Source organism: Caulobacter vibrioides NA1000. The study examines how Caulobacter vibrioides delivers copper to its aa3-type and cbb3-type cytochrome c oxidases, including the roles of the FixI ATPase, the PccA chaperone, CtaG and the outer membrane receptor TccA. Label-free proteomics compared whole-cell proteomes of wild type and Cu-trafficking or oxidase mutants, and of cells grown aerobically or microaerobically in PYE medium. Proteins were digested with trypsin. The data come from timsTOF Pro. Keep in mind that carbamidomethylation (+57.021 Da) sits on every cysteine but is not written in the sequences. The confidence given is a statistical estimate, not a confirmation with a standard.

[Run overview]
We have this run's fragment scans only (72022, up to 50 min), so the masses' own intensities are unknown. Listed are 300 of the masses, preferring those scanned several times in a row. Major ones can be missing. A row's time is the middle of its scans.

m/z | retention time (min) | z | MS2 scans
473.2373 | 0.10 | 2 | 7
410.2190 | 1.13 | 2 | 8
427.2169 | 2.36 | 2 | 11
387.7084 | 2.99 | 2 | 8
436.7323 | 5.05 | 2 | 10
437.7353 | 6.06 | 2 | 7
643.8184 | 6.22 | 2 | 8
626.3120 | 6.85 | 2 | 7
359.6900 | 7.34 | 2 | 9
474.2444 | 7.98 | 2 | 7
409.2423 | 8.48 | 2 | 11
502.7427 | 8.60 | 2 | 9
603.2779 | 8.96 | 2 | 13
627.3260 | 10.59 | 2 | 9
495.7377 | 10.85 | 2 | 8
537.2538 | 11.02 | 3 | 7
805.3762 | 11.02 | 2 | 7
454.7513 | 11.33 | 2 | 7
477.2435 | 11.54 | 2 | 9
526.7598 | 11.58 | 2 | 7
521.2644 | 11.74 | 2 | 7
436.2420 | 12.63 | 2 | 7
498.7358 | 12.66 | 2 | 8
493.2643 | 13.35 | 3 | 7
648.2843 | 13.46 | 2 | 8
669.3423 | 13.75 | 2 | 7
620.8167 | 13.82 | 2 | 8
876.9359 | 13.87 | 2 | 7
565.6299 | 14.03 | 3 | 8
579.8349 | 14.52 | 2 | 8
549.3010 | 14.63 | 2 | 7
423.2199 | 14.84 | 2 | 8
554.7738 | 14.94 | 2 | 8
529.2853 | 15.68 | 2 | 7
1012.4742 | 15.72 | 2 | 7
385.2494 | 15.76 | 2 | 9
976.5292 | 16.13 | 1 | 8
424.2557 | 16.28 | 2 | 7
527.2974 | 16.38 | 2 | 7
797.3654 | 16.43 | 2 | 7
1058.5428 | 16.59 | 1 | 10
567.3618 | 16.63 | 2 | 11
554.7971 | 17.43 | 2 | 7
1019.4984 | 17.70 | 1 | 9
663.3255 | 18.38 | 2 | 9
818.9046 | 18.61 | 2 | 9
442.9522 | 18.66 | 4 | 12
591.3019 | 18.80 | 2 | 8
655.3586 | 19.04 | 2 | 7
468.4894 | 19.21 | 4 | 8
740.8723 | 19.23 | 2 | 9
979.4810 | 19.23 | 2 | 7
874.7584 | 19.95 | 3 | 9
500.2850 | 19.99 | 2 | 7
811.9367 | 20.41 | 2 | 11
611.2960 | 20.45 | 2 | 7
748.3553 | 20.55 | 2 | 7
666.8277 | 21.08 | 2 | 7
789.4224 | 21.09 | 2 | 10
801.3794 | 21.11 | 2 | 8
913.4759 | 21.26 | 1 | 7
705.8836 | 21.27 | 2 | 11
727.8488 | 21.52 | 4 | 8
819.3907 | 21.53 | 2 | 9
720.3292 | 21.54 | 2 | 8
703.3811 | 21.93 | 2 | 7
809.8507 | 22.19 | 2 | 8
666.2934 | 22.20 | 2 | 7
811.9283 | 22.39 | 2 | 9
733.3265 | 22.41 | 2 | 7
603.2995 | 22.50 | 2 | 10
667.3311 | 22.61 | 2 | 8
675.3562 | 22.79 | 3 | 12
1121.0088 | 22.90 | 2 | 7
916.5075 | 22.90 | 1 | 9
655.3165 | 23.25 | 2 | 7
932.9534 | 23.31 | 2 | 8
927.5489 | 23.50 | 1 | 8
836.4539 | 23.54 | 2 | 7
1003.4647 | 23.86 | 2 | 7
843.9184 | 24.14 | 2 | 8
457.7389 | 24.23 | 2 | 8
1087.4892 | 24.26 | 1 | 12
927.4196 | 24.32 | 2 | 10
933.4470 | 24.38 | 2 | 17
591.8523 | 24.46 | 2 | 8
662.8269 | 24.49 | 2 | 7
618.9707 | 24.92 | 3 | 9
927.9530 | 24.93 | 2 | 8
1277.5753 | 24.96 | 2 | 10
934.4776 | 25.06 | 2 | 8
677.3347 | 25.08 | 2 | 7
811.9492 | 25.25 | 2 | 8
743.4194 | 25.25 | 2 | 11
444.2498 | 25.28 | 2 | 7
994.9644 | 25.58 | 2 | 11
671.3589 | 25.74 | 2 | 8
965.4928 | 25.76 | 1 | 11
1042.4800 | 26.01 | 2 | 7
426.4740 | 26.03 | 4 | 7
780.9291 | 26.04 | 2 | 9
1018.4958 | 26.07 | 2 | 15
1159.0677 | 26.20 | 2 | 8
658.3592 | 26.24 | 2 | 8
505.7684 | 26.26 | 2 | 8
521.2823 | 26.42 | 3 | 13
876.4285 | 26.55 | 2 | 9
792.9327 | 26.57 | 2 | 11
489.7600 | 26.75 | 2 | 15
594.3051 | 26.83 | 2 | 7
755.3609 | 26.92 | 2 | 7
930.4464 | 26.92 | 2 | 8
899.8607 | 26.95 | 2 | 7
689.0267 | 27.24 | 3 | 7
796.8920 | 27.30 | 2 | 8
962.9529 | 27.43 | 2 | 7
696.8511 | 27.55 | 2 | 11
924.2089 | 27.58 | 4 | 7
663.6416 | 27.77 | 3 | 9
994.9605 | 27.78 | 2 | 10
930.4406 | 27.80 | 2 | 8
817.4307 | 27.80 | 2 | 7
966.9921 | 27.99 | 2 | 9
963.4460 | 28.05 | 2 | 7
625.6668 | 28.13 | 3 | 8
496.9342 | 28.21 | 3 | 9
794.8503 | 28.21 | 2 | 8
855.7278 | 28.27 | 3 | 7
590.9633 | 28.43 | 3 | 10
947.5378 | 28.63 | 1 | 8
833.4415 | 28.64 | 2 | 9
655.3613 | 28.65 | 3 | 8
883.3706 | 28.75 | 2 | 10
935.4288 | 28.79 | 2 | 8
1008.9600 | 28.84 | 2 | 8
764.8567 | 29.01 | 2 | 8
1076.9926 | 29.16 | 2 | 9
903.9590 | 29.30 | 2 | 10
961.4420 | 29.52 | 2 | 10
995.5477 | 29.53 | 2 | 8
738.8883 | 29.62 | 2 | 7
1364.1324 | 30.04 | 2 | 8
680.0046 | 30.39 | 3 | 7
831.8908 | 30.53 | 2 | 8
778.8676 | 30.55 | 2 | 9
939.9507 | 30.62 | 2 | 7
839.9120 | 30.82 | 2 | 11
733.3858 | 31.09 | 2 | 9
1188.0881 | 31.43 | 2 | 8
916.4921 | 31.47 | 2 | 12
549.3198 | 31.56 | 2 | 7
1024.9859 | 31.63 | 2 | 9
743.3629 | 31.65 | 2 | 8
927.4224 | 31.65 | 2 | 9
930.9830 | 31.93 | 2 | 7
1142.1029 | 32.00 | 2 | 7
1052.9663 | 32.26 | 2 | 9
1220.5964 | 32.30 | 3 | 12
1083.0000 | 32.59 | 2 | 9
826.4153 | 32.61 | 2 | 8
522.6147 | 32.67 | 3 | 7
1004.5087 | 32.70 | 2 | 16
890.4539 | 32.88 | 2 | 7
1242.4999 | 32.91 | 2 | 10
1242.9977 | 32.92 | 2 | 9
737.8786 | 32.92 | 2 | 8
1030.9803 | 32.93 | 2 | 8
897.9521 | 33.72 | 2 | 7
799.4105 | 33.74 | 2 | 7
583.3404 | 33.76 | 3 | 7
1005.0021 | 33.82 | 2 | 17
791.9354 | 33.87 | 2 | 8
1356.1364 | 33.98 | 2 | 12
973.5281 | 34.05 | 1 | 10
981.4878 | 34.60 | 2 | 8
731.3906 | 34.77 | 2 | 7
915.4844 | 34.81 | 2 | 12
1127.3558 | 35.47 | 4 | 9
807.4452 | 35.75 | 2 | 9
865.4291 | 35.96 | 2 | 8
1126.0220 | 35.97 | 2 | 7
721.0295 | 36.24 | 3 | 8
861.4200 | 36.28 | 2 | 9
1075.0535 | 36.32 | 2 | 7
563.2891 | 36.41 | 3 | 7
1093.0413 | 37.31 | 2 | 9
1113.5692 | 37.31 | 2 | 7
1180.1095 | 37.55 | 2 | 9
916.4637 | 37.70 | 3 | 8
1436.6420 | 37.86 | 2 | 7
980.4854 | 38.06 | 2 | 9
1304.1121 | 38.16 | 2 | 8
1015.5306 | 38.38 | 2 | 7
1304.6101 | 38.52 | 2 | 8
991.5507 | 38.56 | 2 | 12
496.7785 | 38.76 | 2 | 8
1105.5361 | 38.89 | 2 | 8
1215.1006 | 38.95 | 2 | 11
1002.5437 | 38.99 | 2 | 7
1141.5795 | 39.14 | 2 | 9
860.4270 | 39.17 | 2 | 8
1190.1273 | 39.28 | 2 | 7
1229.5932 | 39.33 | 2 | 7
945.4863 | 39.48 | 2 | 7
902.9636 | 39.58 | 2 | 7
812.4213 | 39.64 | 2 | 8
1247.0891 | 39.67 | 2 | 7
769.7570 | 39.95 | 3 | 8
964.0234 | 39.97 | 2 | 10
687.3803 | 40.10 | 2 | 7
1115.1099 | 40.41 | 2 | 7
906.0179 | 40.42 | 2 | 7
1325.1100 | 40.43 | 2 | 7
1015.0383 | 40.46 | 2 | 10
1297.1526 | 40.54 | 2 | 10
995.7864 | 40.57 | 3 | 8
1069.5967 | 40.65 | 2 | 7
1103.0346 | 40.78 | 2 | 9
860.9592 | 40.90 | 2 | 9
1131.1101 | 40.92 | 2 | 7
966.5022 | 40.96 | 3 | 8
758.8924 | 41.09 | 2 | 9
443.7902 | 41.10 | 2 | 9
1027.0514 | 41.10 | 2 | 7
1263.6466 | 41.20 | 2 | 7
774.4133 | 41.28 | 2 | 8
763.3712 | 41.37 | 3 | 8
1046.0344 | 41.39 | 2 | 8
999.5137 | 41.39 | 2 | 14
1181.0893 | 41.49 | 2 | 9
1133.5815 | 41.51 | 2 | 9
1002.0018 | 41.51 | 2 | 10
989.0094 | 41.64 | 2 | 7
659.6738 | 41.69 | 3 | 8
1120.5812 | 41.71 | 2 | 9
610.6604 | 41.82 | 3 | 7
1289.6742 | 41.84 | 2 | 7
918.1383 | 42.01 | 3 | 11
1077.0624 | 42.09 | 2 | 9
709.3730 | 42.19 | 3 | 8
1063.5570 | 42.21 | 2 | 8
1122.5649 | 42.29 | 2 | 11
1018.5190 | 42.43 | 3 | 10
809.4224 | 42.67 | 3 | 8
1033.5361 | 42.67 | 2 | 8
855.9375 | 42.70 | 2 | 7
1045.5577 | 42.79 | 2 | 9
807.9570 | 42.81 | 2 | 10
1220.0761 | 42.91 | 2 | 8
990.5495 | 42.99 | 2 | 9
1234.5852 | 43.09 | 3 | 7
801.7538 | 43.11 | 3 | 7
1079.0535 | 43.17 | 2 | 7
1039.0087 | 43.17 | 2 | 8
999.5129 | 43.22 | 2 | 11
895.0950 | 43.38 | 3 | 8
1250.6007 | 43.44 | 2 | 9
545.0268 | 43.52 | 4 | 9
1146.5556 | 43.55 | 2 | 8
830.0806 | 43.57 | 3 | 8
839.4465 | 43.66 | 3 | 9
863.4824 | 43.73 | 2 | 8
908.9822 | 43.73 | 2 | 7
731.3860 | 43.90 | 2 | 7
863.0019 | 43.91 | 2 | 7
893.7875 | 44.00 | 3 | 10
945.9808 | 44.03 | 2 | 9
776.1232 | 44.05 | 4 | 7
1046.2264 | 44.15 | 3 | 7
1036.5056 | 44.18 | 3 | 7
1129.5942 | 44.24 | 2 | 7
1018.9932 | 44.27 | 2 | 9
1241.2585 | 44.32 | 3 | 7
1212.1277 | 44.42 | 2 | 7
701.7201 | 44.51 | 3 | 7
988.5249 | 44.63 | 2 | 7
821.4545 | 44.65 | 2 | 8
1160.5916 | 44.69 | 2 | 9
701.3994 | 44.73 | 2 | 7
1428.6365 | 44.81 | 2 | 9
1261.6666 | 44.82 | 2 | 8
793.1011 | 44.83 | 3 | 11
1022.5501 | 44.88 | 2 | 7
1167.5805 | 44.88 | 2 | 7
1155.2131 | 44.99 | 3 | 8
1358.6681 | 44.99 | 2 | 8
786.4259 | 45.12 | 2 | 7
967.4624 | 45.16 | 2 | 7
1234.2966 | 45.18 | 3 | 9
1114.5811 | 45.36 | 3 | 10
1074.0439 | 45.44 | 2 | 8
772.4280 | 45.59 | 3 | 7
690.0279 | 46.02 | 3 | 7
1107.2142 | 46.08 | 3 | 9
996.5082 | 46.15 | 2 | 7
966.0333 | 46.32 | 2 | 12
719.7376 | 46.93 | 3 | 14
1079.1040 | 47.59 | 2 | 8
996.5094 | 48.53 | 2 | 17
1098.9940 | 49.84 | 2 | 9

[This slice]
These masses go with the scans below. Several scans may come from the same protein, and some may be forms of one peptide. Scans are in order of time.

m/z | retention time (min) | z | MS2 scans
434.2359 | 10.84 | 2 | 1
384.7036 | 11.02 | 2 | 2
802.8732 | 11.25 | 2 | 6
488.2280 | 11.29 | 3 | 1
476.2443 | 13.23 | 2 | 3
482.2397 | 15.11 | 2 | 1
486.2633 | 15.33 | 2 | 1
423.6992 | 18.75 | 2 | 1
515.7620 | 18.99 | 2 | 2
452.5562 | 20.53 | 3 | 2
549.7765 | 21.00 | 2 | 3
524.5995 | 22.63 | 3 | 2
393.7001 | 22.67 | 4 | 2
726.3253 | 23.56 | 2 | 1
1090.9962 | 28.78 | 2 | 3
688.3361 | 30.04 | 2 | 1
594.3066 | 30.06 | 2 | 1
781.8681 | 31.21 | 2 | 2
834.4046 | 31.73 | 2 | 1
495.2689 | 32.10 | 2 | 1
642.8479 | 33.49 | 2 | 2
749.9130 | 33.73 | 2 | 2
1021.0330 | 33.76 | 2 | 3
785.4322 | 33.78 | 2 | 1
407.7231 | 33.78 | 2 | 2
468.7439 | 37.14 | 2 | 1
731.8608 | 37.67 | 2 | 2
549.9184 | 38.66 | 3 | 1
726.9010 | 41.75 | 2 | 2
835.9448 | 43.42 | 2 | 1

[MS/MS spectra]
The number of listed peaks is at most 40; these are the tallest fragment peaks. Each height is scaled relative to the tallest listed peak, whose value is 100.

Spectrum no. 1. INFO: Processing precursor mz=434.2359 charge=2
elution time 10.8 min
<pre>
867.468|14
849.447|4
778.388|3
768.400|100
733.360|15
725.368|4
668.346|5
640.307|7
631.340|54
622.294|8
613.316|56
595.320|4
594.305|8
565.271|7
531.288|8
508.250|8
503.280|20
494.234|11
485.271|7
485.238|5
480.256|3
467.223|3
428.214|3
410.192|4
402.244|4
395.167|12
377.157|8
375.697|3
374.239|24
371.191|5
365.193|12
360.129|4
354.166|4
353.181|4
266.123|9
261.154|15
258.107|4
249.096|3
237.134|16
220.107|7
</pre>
Fragment assignments: y3+ +GGK (261.154); y4+ +L (374.239); y5+ +E (503.280); y6+ +Q (631.340); y7+ +H (768.400); b2+ +VH (237.134); b3+ +Q (365.193); b4+ +E (494.234); y5-H2O+ (485.271); y7-H2O++ (375.697); prec+ (867.468); internal QE (258.107); internal HQ (266.123); internal QEL-H2O (353.181); internal QEL (371.191); internal HQE-H2O (377.157); internal HQE (395.167); internal QELG (428.214); internal HQEL (508.250)
Sequence: VHQELGGK
Conf.: almost certain, 99%

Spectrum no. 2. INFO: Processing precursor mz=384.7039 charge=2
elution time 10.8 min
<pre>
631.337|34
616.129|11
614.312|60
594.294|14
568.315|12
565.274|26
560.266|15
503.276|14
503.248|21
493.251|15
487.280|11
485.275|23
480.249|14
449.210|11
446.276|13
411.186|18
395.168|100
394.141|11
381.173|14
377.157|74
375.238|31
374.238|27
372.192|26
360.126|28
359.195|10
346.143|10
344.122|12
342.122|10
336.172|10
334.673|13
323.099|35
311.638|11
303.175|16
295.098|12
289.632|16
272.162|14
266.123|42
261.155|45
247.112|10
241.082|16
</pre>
Against scan 1, the neutral mass is about 99.06 Da lighter. Shared peaks include that scan's y3+, y4+, y5+ and y6+. Shifted by that mass: scan 1's b3+ to 266.123 (b2+ here), b4+ to 395.168 (b3+ here).
Fragment assignments: y3+ +GGK (261.155); y4+ +L (374.238); y5+ +E (503.276); y6+ +Q (631.337); b2+ +HQ (266.123); b3+ +E (395.168); b5+ +LG (565.274); y5-H2O+ (485.275); y6-NH3+ (614.312); b3-H2O+ (377.157)
Sequence: HQELGGK
Conf.: almost certain, 98%

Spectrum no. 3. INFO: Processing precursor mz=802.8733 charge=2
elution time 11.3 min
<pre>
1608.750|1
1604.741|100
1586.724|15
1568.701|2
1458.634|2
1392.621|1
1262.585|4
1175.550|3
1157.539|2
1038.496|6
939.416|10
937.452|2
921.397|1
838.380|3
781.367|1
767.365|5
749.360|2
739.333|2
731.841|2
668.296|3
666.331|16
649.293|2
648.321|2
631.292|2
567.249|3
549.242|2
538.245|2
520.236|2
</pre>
Fragment assignments: y6+ (666.331); y7+ +D (781.367); y8+ +G (838.380); y9+ +V (937.452); y10+ +T (1038.496); y11+ +H (1175.550); y12+ +S (1262.585); y14++ +AE (731.841); b6+ (567.249); b7+ +T (668.296); b8+ +V (767.365); b10+ +GD (939.416); b15+ (1458.634); y6-NH3+ (649.293); y11-H2O+ (1157.539); b6-H2O+ (549.242); b8-H2O+ (749.360); b10-H2O+ (921.397); prec+ (1604.741)
Sequence: AAAESHTVGDPNGNHK
Conf.: almost certain, 99%

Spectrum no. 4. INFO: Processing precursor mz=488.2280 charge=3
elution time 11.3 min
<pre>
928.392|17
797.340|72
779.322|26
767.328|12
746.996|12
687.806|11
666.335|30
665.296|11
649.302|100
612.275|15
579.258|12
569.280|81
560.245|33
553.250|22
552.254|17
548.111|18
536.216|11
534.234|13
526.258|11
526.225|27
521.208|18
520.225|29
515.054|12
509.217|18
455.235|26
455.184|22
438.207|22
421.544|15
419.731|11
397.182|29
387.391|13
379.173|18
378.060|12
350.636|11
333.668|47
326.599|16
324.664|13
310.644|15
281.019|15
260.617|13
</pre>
Relative to scan 3, this peptide measures about 142.07 Da lighter. The peaks in common include scan 3's y6+. Shifted by that mass: that scan's b7+ to 526.225 (b5+ here), b10+ to 797.340 (b8+ here).
Fragment assignments: y4+ (455.235); y5+ +N (569.280); y6+ +P (666.335); y6++ (333.668); b5+ (526.225); b8+ +VGD (797.340); y4-NH3+ (438.207); y5-NH3+ (552.254); y6-NH3+ (649.302); y13-NH3++ (687.806); internal ESHT (455.184); internal PNGNH (520.225)
Sequence: AESHTVGDPNGNHK
Conf.: more likely than not, 70%

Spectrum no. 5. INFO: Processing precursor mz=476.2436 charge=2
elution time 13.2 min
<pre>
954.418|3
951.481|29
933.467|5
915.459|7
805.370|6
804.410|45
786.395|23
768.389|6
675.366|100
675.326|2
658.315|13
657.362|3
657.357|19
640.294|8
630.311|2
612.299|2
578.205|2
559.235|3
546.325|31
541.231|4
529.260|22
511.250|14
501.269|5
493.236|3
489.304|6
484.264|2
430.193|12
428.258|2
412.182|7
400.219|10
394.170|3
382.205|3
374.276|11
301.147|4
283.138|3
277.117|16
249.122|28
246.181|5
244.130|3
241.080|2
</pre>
Fragment assignments: y2+ +VK (246.181); y3+ +K (374.276); y4+ +D (489.304); y5+ +G (546.325); y6+ +E (675.366); y7+ +E (804.410); b2+ +FE (277.117); b5+ +EGD (578.205); b7+ +KV (805.370); y6-H2O+ (657.357); y7-H2O+ (786.395); a2+ (249.122); prec+ (951.481); internal DK (244.130); internal GDKV (400.219); internal EGDK (430.193)
Sequence: FEEGDKVK
Conf.: almost certain, 99%

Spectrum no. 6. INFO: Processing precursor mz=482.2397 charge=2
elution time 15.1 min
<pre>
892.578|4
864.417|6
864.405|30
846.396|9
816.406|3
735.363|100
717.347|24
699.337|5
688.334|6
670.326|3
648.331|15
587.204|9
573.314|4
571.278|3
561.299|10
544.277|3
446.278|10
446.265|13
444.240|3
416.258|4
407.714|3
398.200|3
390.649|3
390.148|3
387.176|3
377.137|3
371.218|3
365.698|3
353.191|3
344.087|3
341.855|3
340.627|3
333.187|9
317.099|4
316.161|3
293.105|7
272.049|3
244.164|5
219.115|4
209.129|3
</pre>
Fragment assignments: y3+ +ASR (333.187); y5+ +DI (561.299); y6+ +S (648.331); y7+ +S (735.363); y8+ +E (864.405); y3-NH3+ (316.161); y5-NH3+ (544.277); y7-H2O+ (717.347); y8-H2O+ (846.396)
Sequence: VESSDIASR
Conf.: almost certain, 99%

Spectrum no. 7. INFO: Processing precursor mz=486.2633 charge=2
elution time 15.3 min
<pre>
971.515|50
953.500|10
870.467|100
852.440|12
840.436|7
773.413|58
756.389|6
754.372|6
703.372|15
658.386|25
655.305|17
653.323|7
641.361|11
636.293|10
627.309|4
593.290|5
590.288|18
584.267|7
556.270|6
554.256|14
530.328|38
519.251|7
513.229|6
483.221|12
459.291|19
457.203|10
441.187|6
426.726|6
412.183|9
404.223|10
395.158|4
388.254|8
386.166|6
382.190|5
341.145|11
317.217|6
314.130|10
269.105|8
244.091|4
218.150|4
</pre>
Fragment assignments: y2+ +AK (218.150); y3+ +V (317.217); y4+ +A (388.254); y5+ +A (459.291); y6+ +A (530.328); y7+ +Q (658.386); y8+ +D (773.413); y9+ +P (870.467); b3+ +TPD (314.130); b5+ +QA (513.229); b6+ +A (584.267); b7+ +A (655.305); b8+ +V (754.372); y7-NH3+ (641.361); y8-NH3+ (756.389); y9-H2O++ (426.726); a6+ (556.270); a7+ (627.309); prec+ (971.515); internal DQ (244.091); internal PDQ (341.145); internal DQAA (386.166); internal PDQA (412.183); internal PDQAA (483.221); internal PDQAAA (554.256)
Sequence: TPDQAAAVAK
Conf.: almost certain, 99%

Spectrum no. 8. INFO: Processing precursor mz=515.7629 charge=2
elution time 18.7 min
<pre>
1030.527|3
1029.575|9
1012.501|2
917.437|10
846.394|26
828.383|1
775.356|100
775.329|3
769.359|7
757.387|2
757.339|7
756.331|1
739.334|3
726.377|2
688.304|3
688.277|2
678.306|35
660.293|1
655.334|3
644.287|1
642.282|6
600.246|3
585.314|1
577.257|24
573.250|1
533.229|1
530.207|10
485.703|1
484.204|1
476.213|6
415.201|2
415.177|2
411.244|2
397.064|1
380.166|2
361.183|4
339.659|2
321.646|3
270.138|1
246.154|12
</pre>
Fragment assignments: y2+ +AR (246.154); y3+ +D (361.183); y4+ +D (476.213); y5+ +T (577.257); y6+ +T (678.306); y6++ (339.659); y7+ +P (775.356); y8+ +A (846.394); y9+ +A (917.437); y6-H2O+ (660.293); y7-H2O+ (757.339); y8-H2O+ (828.383); internal PTTDD (530.207)
Sequence: LAAPTTDDAR
Conf.: almost certain, 99%

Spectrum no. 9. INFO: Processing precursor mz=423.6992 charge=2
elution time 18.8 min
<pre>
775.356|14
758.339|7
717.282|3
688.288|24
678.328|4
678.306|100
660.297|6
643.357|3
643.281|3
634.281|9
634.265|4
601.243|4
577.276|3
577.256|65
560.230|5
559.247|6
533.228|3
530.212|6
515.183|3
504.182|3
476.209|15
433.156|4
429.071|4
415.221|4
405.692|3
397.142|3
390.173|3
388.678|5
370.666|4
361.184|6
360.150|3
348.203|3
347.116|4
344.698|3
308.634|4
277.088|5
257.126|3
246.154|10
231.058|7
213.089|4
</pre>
Compared with scan 8, this peptide measures about 184.13 Da lighter. Shared peaks include that scan's y2+, y3+, y4+, y5+, y6+ and y7+.
Fragment assignments: y2+ +AR (246.154); y3+ +D (361.184); y4+ +D (476.209); y5+ +T (577.256); y6+ +T (678.306); y7+ +P (775.356); b6+ (601.243); y5-H2O+ (559.247); y5-NH3+ (560.230); y6-H2O+ (660.297); y7-NH3+ (758.339); internal DD (231.058); internal TTDD (433.156)
Sequence: APTTDDAR
Conf.: almost certain, 99%

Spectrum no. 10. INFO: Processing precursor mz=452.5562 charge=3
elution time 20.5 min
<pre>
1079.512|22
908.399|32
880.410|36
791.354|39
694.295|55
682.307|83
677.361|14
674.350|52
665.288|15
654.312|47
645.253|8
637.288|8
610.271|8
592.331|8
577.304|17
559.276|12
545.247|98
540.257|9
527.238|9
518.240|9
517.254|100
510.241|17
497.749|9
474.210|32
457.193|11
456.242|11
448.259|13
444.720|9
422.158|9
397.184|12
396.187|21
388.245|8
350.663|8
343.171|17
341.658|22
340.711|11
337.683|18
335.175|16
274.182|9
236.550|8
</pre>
Fragment assignments: y3+ +GMK (335.175); y4+ +L (448.259); y5+ +E (577.304); y6+ +P (674.350); y6++ (337.683); b3+ +GRE (343.171); b4+ +M (474.210); b5+ +A (545.247); b6+ +H (682.307); b6++ (341.658); b8+ +PE (908.399); b4-NH3+ (457.193); b5-H2O+ (527.238); b6-NH3+ (665.288); a5+ (517.254); a6+ (654.312); a8+ (880.410)
Sequence: GREMAHPELGMK
Conf.: almost certain, 99%

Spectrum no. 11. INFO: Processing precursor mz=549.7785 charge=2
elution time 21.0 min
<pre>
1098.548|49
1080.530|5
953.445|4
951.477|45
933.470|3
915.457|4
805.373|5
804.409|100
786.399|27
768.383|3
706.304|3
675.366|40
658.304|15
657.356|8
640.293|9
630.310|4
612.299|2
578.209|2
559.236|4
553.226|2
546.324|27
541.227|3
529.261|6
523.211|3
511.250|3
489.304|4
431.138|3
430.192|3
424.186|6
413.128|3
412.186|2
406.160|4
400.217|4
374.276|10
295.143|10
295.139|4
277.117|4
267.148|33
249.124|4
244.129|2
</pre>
Relative to scan 5, this peptide measures about 147.07 Da heavier. The peaks in common include scan 5's y3+, y4+, y5+, y6+ and y7+. Shifted by that mass: scan 5's b2+ to 424.186 (b3+ here).
Fragment assignments: y3+ +KVK (374.276); y4+ +D (489.304); y5+ +G (546.324); y6+ +E (675.366); y7+ +E (804.409); y8+ +F (951.477); b2+ +FF (295.143); b3+ +E (424.186); b4+ +E (553.226); y6-H2O+ (657.356); y7-H2O+ (786.399); y8-H2O+ (933.470); a2+ (267.148); prec+ (1098.548); internal DK (244.129); internal FE-CO (249.124); internal FE (277.117); internal GDKV (400.217); internal FEE (406.160); internal EGDK (430.192); internal EEGD (431.138)
Sequence: FFEEGDKVK
Conf.: almost certain, 99%

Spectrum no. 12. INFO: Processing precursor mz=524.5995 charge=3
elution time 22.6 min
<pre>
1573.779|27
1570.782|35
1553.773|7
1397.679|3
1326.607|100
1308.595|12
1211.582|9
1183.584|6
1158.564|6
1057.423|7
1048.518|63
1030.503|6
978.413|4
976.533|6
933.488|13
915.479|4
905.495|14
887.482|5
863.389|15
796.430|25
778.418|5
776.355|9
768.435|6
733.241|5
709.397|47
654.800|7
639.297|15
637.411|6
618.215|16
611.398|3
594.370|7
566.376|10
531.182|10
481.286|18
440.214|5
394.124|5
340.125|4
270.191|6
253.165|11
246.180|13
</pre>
Fragment assignments: y2+ +VK (246.180); y5+ +DYD (639.297); y6+ +H (776.355); y7+ +S (863.389); y8+ +D (978.413); b2+ +LR (270.191); b4+ +PN (481.286); b5+ +I (594.370); b6+ +D (709.397); b7+ +S (796.430); b8+ +H (933.488); b9+ +D (1048.518); b10+ +Y (1211.582); b11+ +D (1326.607); b2-NH3+ (253.165); b7-H2O+ (778.418); b8-H2O+ (915.479); b9-H2O+ (1030.503); b11-H2O+ (1308.595); b11-H2O++ (654.800); a5+ (566.376); a7+ (768.435); a8+ (905.495); a10+ (1183.584); internal DSH (340.125); internal DYD (394.124); internal PNID (440.214); internal HDYD (531.182)
Sequence: LRPNIDSHDYDVK
Conf.: almost certain, 99%

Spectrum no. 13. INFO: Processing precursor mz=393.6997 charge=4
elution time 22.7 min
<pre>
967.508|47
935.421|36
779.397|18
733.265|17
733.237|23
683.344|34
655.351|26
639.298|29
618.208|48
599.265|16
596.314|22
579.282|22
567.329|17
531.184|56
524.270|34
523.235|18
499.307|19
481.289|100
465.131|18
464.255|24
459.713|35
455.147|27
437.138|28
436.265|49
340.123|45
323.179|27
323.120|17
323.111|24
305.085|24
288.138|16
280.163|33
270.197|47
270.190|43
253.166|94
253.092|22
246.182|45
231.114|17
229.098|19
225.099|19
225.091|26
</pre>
Same neutral mass as scan 12, at another charge and at about the same time. The peaks in common include scan 12's b2+, b4+, y2+ and y5+.
Fragment assignments: y2+ +VK (246.182); y4+ +YD (524.270); y5+ +D (639.298); b2+ +LR (270.190); b4+ +PN (481.289); b2-NH3+ (253.166); b4-NH3+ (464.255); b7-NH3+ (779.397); internal DSH (340.123); internal HDYD (531.184)
Sequence: LRPNIDSHDYDVK
Conf.: highly likely, 90%

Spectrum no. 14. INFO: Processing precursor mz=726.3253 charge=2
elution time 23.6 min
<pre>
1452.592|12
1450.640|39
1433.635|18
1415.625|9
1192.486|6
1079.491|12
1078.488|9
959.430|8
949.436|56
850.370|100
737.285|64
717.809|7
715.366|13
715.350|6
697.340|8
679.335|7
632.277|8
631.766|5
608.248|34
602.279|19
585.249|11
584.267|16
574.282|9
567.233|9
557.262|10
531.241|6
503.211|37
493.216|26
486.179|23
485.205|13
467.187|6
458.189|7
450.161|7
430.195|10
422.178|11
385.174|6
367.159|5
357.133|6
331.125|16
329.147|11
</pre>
Fragment assignments: none
Sequence: unknown

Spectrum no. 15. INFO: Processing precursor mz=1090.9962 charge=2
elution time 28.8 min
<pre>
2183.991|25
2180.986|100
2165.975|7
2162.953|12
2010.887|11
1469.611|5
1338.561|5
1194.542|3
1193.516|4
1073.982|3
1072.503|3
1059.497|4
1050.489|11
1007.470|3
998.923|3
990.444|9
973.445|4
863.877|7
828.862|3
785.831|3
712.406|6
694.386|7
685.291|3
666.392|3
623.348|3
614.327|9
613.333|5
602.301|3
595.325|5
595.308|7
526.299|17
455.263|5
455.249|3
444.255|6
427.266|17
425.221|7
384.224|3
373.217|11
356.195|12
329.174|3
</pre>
Fragment assignments: y3+ +PTR (373.217); y4+ +A (444.255); y9+ (990.444); y12+ +M[Oxidation]NS (1338.561); y13+ +M (1469.611); y16++ +ASV (863.877); y20+ (2010.887); b5+ (356.195); b6+ +V (455.263); b7+ +A (526.299); b8+ +S (613.333); b9+ +V (712.406); b8-H2O+ (595.325); b9-H2O+ (694.386); a6+ (427.266); prec+ (2180.986)
Sequence: AVAGGVASVMM[Oxidation]NSGQSCNAPTR
Conf.: more likely than not, 65%
Other candidates: AVGGGIASVMM[Oxidation]NSGQSCNAPTR (less likely, 25%)

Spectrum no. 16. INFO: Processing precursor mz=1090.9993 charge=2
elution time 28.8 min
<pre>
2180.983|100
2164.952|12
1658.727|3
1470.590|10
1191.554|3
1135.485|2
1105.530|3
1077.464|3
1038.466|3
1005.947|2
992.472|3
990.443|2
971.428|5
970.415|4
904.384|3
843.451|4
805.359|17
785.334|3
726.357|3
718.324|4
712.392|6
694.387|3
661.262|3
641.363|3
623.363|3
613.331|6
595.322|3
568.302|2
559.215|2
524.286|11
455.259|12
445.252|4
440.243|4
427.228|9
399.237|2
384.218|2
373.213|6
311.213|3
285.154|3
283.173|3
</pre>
Fragment assignments: y3+ +PTR (373.213); y6+ +CNA (718.324); y7+ +S (805.359); y9+ +GQ (990.443); y10+ +S (1077.464); y20++ (1005.947); b4+ (285.154); b6+ +GI (455.259); b8+ +AS (613.331); b9+ +V (712.392); b10+ +M (843.451); b13+ +M[Oxidation]NS (1191.554); y4-NH3+ (427.228); y12-NH3++ (661.262); b8-H2O+ (595.322); b9-H2O+ (694.387); prec+ (2180.983)
Sequence: AVGGGIASVMM[Oxidation]NSGQSCNAPTR
Conf.: about even, 55%
Other candidates: AVGGGIASVM[Oxidation]MNSGQSCNAPTR (less likely, 35%); AVAGGVASVMM[Oxidation]NSGQSCNAPTR (less likely, 10%)

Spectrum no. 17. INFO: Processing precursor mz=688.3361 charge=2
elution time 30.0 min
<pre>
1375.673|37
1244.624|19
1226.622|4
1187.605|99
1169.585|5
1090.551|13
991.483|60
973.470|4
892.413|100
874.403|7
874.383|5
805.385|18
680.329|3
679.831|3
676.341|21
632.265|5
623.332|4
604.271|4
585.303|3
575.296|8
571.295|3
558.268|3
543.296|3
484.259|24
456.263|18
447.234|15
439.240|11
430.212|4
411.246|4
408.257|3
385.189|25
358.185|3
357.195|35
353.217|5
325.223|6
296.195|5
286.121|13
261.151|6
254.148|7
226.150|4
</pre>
Fragment assignments: y2+ +NK (261.151); y3+ +W (447.234); y4+ +Q (575.296); y5+ +T (676.341); y6+ +E (805.385); y7+ +S (892.413); y8+ +V (991.483); y9+ +V (1090.551); y10+ +P (1187.605); y11+ +G (1244.624); b3+ +MGP (286.121); b4+ +V (385.189); b5+ +V (484.259); b6+ +S (571.295); y3-NH3+ (430.212); y4-NH3+ (558.268); y7-H2O+ (874.403); y8-H2O+ (973.470); y10-H2O+ (1169.585); y10-H2O++ (585.303); y11-H2O+ (1226.622); a4+ (357.195); a5+ (456.263); a6+ (543.296); prec-NH3++ (679.831); prec+ (1375.673); internal GPV (254.148); internal PVV (296.195); internal GPVV (353.217); prec-NH3++ M+1 (680.329)
Sequence: MGPVVSETQWNK
Conf.: almost certain, 99%

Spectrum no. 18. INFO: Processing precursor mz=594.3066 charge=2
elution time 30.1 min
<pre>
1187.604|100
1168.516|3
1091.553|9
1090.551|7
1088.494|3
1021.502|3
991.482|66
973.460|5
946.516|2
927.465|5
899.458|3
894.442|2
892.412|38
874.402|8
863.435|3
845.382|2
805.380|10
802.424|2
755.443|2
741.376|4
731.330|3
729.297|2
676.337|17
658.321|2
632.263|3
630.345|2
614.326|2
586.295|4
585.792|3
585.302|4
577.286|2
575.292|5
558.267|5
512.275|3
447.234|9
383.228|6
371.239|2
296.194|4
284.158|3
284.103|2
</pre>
Relative to scan 17, the neutral mass is about 188.06 Da lighter. The peaks in common include that scan's y3+, y4+, y5+, y6+, y7+, y8+ and y9+. Shifted by that mass: that scan's b5+ to 296.194 (b3+ here), b6+ to 383.228 (b4+ here).
Fragment assignments: y3+ +WNK (447.234); y4+ +Q (575.292); y5+ +T (676.337); y6+ +E (805.380); y7+ +S (892.412); y8+ +V (991.482); y9+ +V (1090.551); b3+ +PVV (296.194); b4+ +S (383.228); b5+ +E (512.275); b7+ +TQ (741.376); y4-NH3+ (558.267); y7-H2O+ (874.402); prec-H2O++ (585.302); prec-NH3++ (585.792); prec+ (1187.604); y9+ M+1 (1091.553)
Sequence: PVVSETQWNK
Conf.: almost certain, 99%

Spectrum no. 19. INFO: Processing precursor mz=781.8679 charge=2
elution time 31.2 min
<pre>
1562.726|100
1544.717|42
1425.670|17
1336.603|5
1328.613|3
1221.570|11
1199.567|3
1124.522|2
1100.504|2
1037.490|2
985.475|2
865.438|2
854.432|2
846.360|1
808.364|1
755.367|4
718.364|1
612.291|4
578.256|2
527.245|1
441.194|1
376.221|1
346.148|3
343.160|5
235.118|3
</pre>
Fragment assignments: y7+ (755.367); y8+ +V (854.432); y9+ +M (985.475); y10+ +D (1100.504); y11+ +V (1199.567); y12+ +E (1328.613); y13+ +P (1425.670); b2+ +HP (235.118); b5+ +EVD (578.256); b7+ +MV (808.364); b3-H2O+ (346.148); prec+ (1562.726)
Sequence: HPEVDMVSFTGSTR
Conf.: almost certain, 99%
Further peaks fit a co-eluting peptide: LNDPSGDFDNLGATK (2+, m/z 782.37): b3+ (343.160); y4+ (376.221); b5+ (527.245); b8+ (846.360); y8+ (865.438); y10+ (1037.490); y11+ (1124.522); y12+ (1221.570); y13+ (1336.603)

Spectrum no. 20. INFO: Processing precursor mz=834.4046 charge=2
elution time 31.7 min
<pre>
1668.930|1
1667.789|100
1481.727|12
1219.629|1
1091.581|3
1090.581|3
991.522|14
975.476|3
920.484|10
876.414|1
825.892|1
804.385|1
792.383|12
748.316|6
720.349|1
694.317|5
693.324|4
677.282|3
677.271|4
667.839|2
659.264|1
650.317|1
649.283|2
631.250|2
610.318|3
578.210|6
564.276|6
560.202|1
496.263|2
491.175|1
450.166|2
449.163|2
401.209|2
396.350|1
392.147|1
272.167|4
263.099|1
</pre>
Fragment assignments: y2+ +PR (272.167); y3+ +E (401.209); y4+ +Y (564.276); y5+ +E (693.324); y6+ +V (792.383); y7+ +K (920.484); y8+ +A (991.522); y8++ (496.263); y9+ +V (1090.581); y10+ +E (1219.629); y10++ (610.318); y11++ +D (667.839); y12+ +F (1481.727); b4+ (449.163); b5+ +E (578.210); b6+ +V (677.282); b7+ +A (748.316); b8+ +K (876.414); b9+ +V (975.476); b5-H2O+ (560.202); b6-H2O+ (659.264); a6+ (649.283); prec-NH3++ (825.892); prec+ (1667.789); internal FDE (392.147); y9+ M+1 (1091.581)
Sequence: ADFDEVAKVEYEPR
Conf.: highly likely, 90%

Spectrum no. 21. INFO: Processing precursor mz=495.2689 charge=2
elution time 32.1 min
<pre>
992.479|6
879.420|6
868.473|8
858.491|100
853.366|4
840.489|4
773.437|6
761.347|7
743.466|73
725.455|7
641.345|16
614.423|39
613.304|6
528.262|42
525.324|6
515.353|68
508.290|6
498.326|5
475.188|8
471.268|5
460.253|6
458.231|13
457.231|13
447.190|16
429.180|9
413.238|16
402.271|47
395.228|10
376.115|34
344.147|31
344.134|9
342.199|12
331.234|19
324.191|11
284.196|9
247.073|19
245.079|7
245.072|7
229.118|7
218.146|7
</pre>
Fragment assignments: y2+ +AK (218.146); y3+ +I (331.234); y4+ +A (402.271); y5+ +I (515.353); y6+ +V (614.423); y7+ +E (743.466); y8+ +D (858.491); b2+ +MD (247.073); b3+ +E (376.115); b4+ +V (475.188); y5-NH3+ (498.326); y7-H2O+ (725.455); y8-H2O+ (840.489); a4+ (447.190); internal EV (229.118); internal VIA (284.196); internal EVI-H2O (324.191); internal EVI (342.199); internal DEV (344.147); internal EVIA (413.238); internal DEVI (457.231)
Sequence: MDEVIAIAK
Conf.: almost certain, 99%

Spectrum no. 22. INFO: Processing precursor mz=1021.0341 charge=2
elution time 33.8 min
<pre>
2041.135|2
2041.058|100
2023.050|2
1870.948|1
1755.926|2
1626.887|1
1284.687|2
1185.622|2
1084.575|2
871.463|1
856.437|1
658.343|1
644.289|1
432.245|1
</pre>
Fragment assignments: y4+ (432.245); y6+ +PE (658.343); y8+ +GR (871.463); y11+ +GGV (1084.575); y12+ +T (1185.622); y13+ +V (1284.687); y17+ (1626.887); y18+ +E (1755.926); y19+ +D (1870.948); b7+ (644.289); b9+ +LV (856.437); prec+ (2041.058)
Sequence: GIDEGATLVTGGVGRPEGLDK
Conf.: highly likely, 90%

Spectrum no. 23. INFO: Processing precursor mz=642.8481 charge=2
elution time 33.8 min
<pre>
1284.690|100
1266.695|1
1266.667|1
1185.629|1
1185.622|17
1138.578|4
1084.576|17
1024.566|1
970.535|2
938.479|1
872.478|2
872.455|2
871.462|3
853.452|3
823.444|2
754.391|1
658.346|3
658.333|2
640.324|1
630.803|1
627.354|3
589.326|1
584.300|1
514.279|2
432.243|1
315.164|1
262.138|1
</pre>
Compared with scan 22, the neutral mass is about 756.37 Da lighter. Shared peaks include that scan's y4+, y6+, y8+, y11+ and y12+.
Fragment assignments: y2+ +DK (262.138); y4+ +GL (432.243); y6+ +PE (658.346); y8+ +GR (871.462); y9+ +V (970.535); y10++ +G (514.279); y11+ +G (1084.576); y12+ +T (1185.622); b4+ (315.164); b7+ +VGR (627.354); b9+ +PE (853.452); b12+ +GLD (1138.578); y6-H2O+ (640.324); y12-H2O++ (584.300); prec+ (1284.690)
Sequence: VTGGVGRPEGLDK
Conf.: almost certain, 99%

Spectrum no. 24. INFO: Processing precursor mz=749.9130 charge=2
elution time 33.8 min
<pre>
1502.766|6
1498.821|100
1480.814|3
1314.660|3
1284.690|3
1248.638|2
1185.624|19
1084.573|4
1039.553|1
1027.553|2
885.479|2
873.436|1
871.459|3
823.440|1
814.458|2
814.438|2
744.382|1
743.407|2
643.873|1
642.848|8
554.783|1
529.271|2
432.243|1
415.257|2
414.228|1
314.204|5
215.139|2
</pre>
Relative to scan 23, this peptide measures about 214.13 Da heavier. The peaks in common include scan 23's y4+, y8+, y11+ and y12+.
Fragment assignments: y4+ (432.243); y7+ +RPE (814.438); y8+ +G (871.459); y10+ +GV (1027.553); y11+ +G (1084.573); y12+ +T (1185.624); y13+ +V (1284.690); y13++ (642.848); b2+ +TL (215.139); b3+ +V (314.204); b4+ +T (415.257); y4-H2O+ (414.228); prec+ (1498.821)
Sequence: TLVTGGVGRPEGLDK
Conf.: almost certain, 99%

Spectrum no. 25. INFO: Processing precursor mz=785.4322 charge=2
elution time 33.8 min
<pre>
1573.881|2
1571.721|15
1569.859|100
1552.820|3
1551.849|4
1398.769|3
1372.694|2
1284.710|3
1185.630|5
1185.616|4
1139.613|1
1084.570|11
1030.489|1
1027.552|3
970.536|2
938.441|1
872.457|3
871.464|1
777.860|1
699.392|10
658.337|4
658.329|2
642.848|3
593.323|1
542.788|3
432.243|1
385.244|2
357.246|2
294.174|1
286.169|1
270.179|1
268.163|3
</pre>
Compared with scan 24, the neutral mass is about 71.04 Da heavier. Shared peaks include scan 24's y4+, y8+, y10+, y11+, y12+, y13+ and y13++. Shifted by that mass: that scan's b3+ to 385.244 (b4+ here).
Fragment assignments: y4+ (432.243); y6+ +PE (658.337); y8+ +GR (871.464); y9+ +V (970.536); y10+ +G (1027.552); y11+ +G (1084.570); y11++ (542.788); y12+ +T (1185.616); y12++ (593.323); y13+ +V (1284.710); y13++ (642.848); b4+ (385.244); b8+ (699.392); b3-H2O+ (268.163); a4+ (357.246); prec+ (1569.859)
Sequence: ATLVTGGVGRPEGLDK
Conf.: almost certain, 99%

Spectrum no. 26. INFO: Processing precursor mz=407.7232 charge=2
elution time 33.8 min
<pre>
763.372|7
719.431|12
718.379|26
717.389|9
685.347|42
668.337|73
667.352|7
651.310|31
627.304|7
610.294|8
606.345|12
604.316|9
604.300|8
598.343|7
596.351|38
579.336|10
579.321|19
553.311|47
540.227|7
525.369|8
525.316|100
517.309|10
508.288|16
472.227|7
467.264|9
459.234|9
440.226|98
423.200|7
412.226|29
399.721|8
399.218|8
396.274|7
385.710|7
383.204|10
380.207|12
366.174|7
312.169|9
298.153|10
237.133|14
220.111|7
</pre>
Fragment assignments: b3+ +RPE (383.204); b4+ +G (440.226); b5+ +L (553.311); b6+ +D (668.337); b2-NH3+ (237.133); b3-NH3+ (366.174); b4-NH3+ (423.200); b6-NH3+ (651.310); a5+ (525.316); prec-NH3++ (399.218); prec-NH3++ M+1 (399.721)
Sequence: RPEGLDK
Conf.: highly likely, 85%

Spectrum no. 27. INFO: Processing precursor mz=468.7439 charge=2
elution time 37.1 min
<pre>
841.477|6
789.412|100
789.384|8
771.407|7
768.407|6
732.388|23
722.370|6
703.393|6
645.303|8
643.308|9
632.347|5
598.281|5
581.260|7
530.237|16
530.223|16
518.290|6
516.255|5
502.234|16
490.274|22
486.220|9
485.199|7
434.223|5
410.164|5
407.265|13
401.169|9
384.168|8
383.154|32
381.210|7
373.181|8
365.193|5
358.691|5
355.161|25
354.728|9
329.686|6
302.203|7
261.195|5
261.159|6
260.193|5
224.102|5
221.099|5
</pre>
Fragment assignments: none
Sequence: no reliable match

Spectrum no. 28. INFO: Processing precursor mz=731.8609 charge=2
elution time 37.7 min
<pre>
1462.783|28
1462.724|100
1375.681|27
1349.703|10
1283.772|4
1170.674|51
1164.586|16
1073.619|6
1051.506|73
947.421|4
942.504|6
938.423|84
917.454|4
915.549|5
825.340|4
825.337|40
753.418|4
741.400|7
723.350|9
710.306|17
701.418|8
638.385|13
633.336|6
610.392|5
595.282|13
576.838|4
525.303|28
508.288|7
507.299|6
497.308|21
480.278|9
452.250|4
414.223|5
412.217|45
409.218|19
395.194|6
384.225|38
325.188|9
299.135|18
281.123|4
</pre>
Fragment assignments: y3+ +FSR (409.218); y5+ +AD (595.282); y6+ +D (710.306); y7+ +D (825.337); y8+ +L (938.423); y9+ +I (1051.506); y10+ +I (1164.586); y12+ +PN (1375.681); b3+ +SPN (299.135); b4+ +I (412.217); b5+ +I (525.303); b6+ +L (638.385); b7+ +D (753.418); b3-H2O+ (281.123); b4-NH3+ (395.194); a4+ (384.225); a5+ (497.308); a6+ (610.392); prec-NH3++ (723.350); prec+ (1462.724); internal PNI (325.188)
Sequence: SPNIILDDADFSR
Conf.: almost certain, 99%

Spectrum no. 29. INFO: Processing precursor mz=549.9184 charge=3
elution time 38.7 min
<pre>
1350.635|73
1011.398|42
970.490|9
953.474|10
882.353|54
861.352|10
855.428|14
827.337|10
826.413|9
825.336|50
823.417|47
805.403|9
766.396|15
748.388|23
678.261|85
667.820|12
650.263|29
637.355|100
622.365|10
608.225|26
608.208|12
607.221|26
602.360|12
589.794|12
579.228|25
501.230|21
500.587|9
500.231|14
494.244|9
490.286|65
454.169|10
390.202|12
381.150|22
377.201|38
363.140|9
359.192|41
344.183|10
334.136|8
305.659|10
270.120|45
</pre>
Fragment assignments: y3+ +ETK (377.201); y4+ +L (490.286); y5+ +F (637.355); y6+ +E (766.396); y7+ +G (823.417); y8+ +F (970.490); y10++ +HA (589.794); y12+ +GD (1350.635); b5+ (607.221); b6+ +A (678.261); b7+ +F (825.336); b8+ +G (882.353); b9+ +E (1011.398); y3-H2O+ (359.192); y6-H2O+ (748.388); y7-H2O+ (805.403); a2+ (270.120); a5+ (579.228); a6+ (650.263); internal LET (344.183); internal GDHA (381.150); internal EFL (390.202)
Sequence: [Glu->pyro-Glu]-EWGDHAFGEFLETK
Conf.: more likely than not, 70%

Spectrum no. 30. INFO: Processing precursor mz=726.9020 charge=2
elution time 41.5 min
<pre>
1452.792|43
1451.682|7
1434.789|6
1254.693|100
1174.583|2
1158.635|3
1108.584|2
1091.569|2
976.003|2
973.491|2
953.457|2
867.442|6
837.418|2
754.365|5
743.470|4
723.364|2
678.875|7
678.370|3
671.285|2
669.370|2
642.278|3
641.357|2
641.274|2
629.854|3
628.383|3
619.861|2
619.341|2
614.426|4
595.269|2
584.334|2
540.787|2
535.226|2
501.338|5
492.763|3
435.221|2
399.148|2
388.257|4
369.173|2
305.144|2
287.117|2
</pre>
Fragment assignments: y10+ (1254.693); y10-NH3++ (619.341); prec+ (1452.792)
Sequence: TPPEIRALDERR
Conf.: less likely, 35%
Other candidates: PTPEGDLEILLQK (less likely, 20%)

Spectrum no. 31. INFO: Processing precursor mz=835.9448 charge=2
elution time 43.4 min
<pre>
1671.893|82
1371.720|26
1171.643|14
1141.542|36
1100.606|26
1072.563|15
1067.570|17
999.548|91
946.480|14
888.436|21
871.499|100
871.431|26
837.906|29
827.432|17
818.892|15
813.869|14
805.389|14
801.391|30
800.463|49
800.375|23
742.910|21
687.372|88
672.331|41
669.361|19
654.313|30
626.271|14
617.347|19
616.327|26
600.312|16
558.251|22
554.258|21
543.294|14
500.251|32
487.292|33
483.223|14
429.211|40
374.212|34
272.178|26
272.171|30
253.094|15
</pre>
Fragment assignments: y3+ +QAR (374.212); y4+ +I (487.292); y6+ +AE (687.372); y7+ +L (800.463); y8+ +A (871.499); y9+ +Q (999.548); y10+ +T (1100.606); y11+ +A (1171.643); y13+ +EA (1371.720); y14++ +L (742.910); b3+ +WLE (429.211); b4+ +A (500.251); b6+ +AT (672.331); b8+ +QA (871.431); y6-H2O+ (669.361); b6-H2O+ (654.313); a2+ (272.178); prec-NH3++ (827.432)
Sequence: WLEAATQALAEIQAR
Conf.: almost certain, 99%

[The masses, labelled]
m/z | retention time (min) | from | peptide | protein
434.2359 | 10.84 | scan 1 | VHQELGGK | Aldehyde dehydrogenase (A0A0H3C6U9)
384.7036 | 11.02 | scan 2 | HQELGGK | Aldehyde dehydrogenase (A0A0H3C6U9)
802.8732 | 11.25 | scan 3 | AAAESHTVGDPNGNHK | Aldehyde dehydrogenase (A0A0H3C6U9)
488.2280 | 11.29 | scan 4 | AESHTVGDPNGNHK (uncertain) | Aldehyde dehydrogenase (A0A0H3C6U9), if the peptide is right
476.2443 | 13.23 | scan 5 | FEEGDKVK | infC
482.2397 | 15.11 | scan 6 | VESSDIASR | miaA
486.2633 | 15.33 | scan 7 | TPDQAAAVAK | trpA
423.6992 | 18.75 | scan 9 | APTTDDAR | trpA
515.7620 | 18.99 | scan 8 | LAAPTTDDAR | trpA
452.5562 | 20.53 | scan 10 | GREMAHPELGMK | infC
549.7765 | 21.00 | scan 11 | FFEEGDKVK | infC
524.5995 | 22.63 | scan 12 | LRPNIDSHDYDVK | infC
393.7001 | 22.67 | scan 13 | LRPNIDSHDYDVK | infC
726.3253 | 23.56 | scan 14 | unassigned | -
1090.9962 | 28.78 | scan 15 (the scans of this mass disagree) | AVAGGVASVMM[Oxidation]NSGQSCNAPTR (uncertain) | Aldehyde dehydrogenase (A0A0H3C6U9), if the peptide is right
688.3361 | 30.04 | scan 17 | MGPVVSETQWNK | Aldehyde dehydrogenase (A0A0H3C6U9)
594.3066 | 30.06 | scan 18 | PVVSETQWNK | Aldehyde dehydrogenase (A0A0H3C6U9)
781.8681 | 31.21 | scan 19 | HPEVDMVSFTGSTR | Aldehyde dehydrogenase (A0A0H3C6U9)
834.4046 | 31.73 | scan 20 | ADFDEVAKVEYEPR | infC
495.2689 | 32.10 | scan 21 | MDEVIAIAK | Aldehyde dehydrogenase (A0A0H3C6U9)
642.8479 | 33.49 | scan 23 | VTGGVGRPEGLDK | Aldehyde dehydrogenase (A0A0H3C6U9)
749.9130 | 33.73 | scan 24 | TLVTGGVGRPEGLDK | Aldehyde dehydrogenase (A0A0H3C6U9)
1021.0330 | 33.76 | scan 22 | GIDEGATLVTGGVGRPEGLDK | Aldehyde dehydrogenase (A0A0H3C6U9)
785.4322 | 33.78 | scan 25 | ATLVTGGVGRPEGLDK | Aldehyde dehydrogenase (A0A0H3C6U9)
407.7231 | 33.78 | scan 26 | RPEGLDK | Aldehyde dehydrogenase (A0A0H3C6U9)
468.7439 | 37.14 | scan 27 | unassigned | -
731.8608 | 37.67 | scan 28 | SPNIILDDADFSR | Aldehyde dehydrogenase (A0A0H3C6U9)
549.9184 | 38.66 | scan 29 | [Glu->pyro-Glu]-EWGDHAFGEFLETK (uncertain) | Aldehyde dehydrogenase (A0A0H3C6U9), if the peptide is right
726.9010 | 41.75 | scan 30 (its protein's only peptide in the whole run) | TPPEIRALDERR (only a guess) | Uncharacterized protein (A0A258DFP9), if the peptide is right (rests on one peptide)
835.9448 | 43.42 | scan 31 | WLEAATQALAEIQAR | miaA

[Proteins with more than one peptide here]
- Scans 1, 2, 3, 16, 17, 18, 19, 21, 22, 23, 24, 25, 26 and 28: 14 peptides of Aldehyde dehydrogenase (CCNA_00424, A0A0H3C6U9) or of its close relatives. Scans 4, 15 and 29 may belong here too.
- Scans 5, 10, 11, 12, 13 and 20: 5 peptides of Translation initiation factor IF-3 (infC, B8H312). These scans cover residues 95-107, 114-122, 129-140 and 147-160 of its 173 residues.
- Scans 6 and 31: 2 peptides of tRNA dimethylallyltransferase (miaA, B8GXU1). These scans cover residues 2-10 and 83-97 of its 296 residues.
- Scans 7, 8 and 9: 3 peptides of Tryptophan synthase alpha chain (trpA, B8H661). These scans cover residues 155-164 and 218-227 of its 275 residues.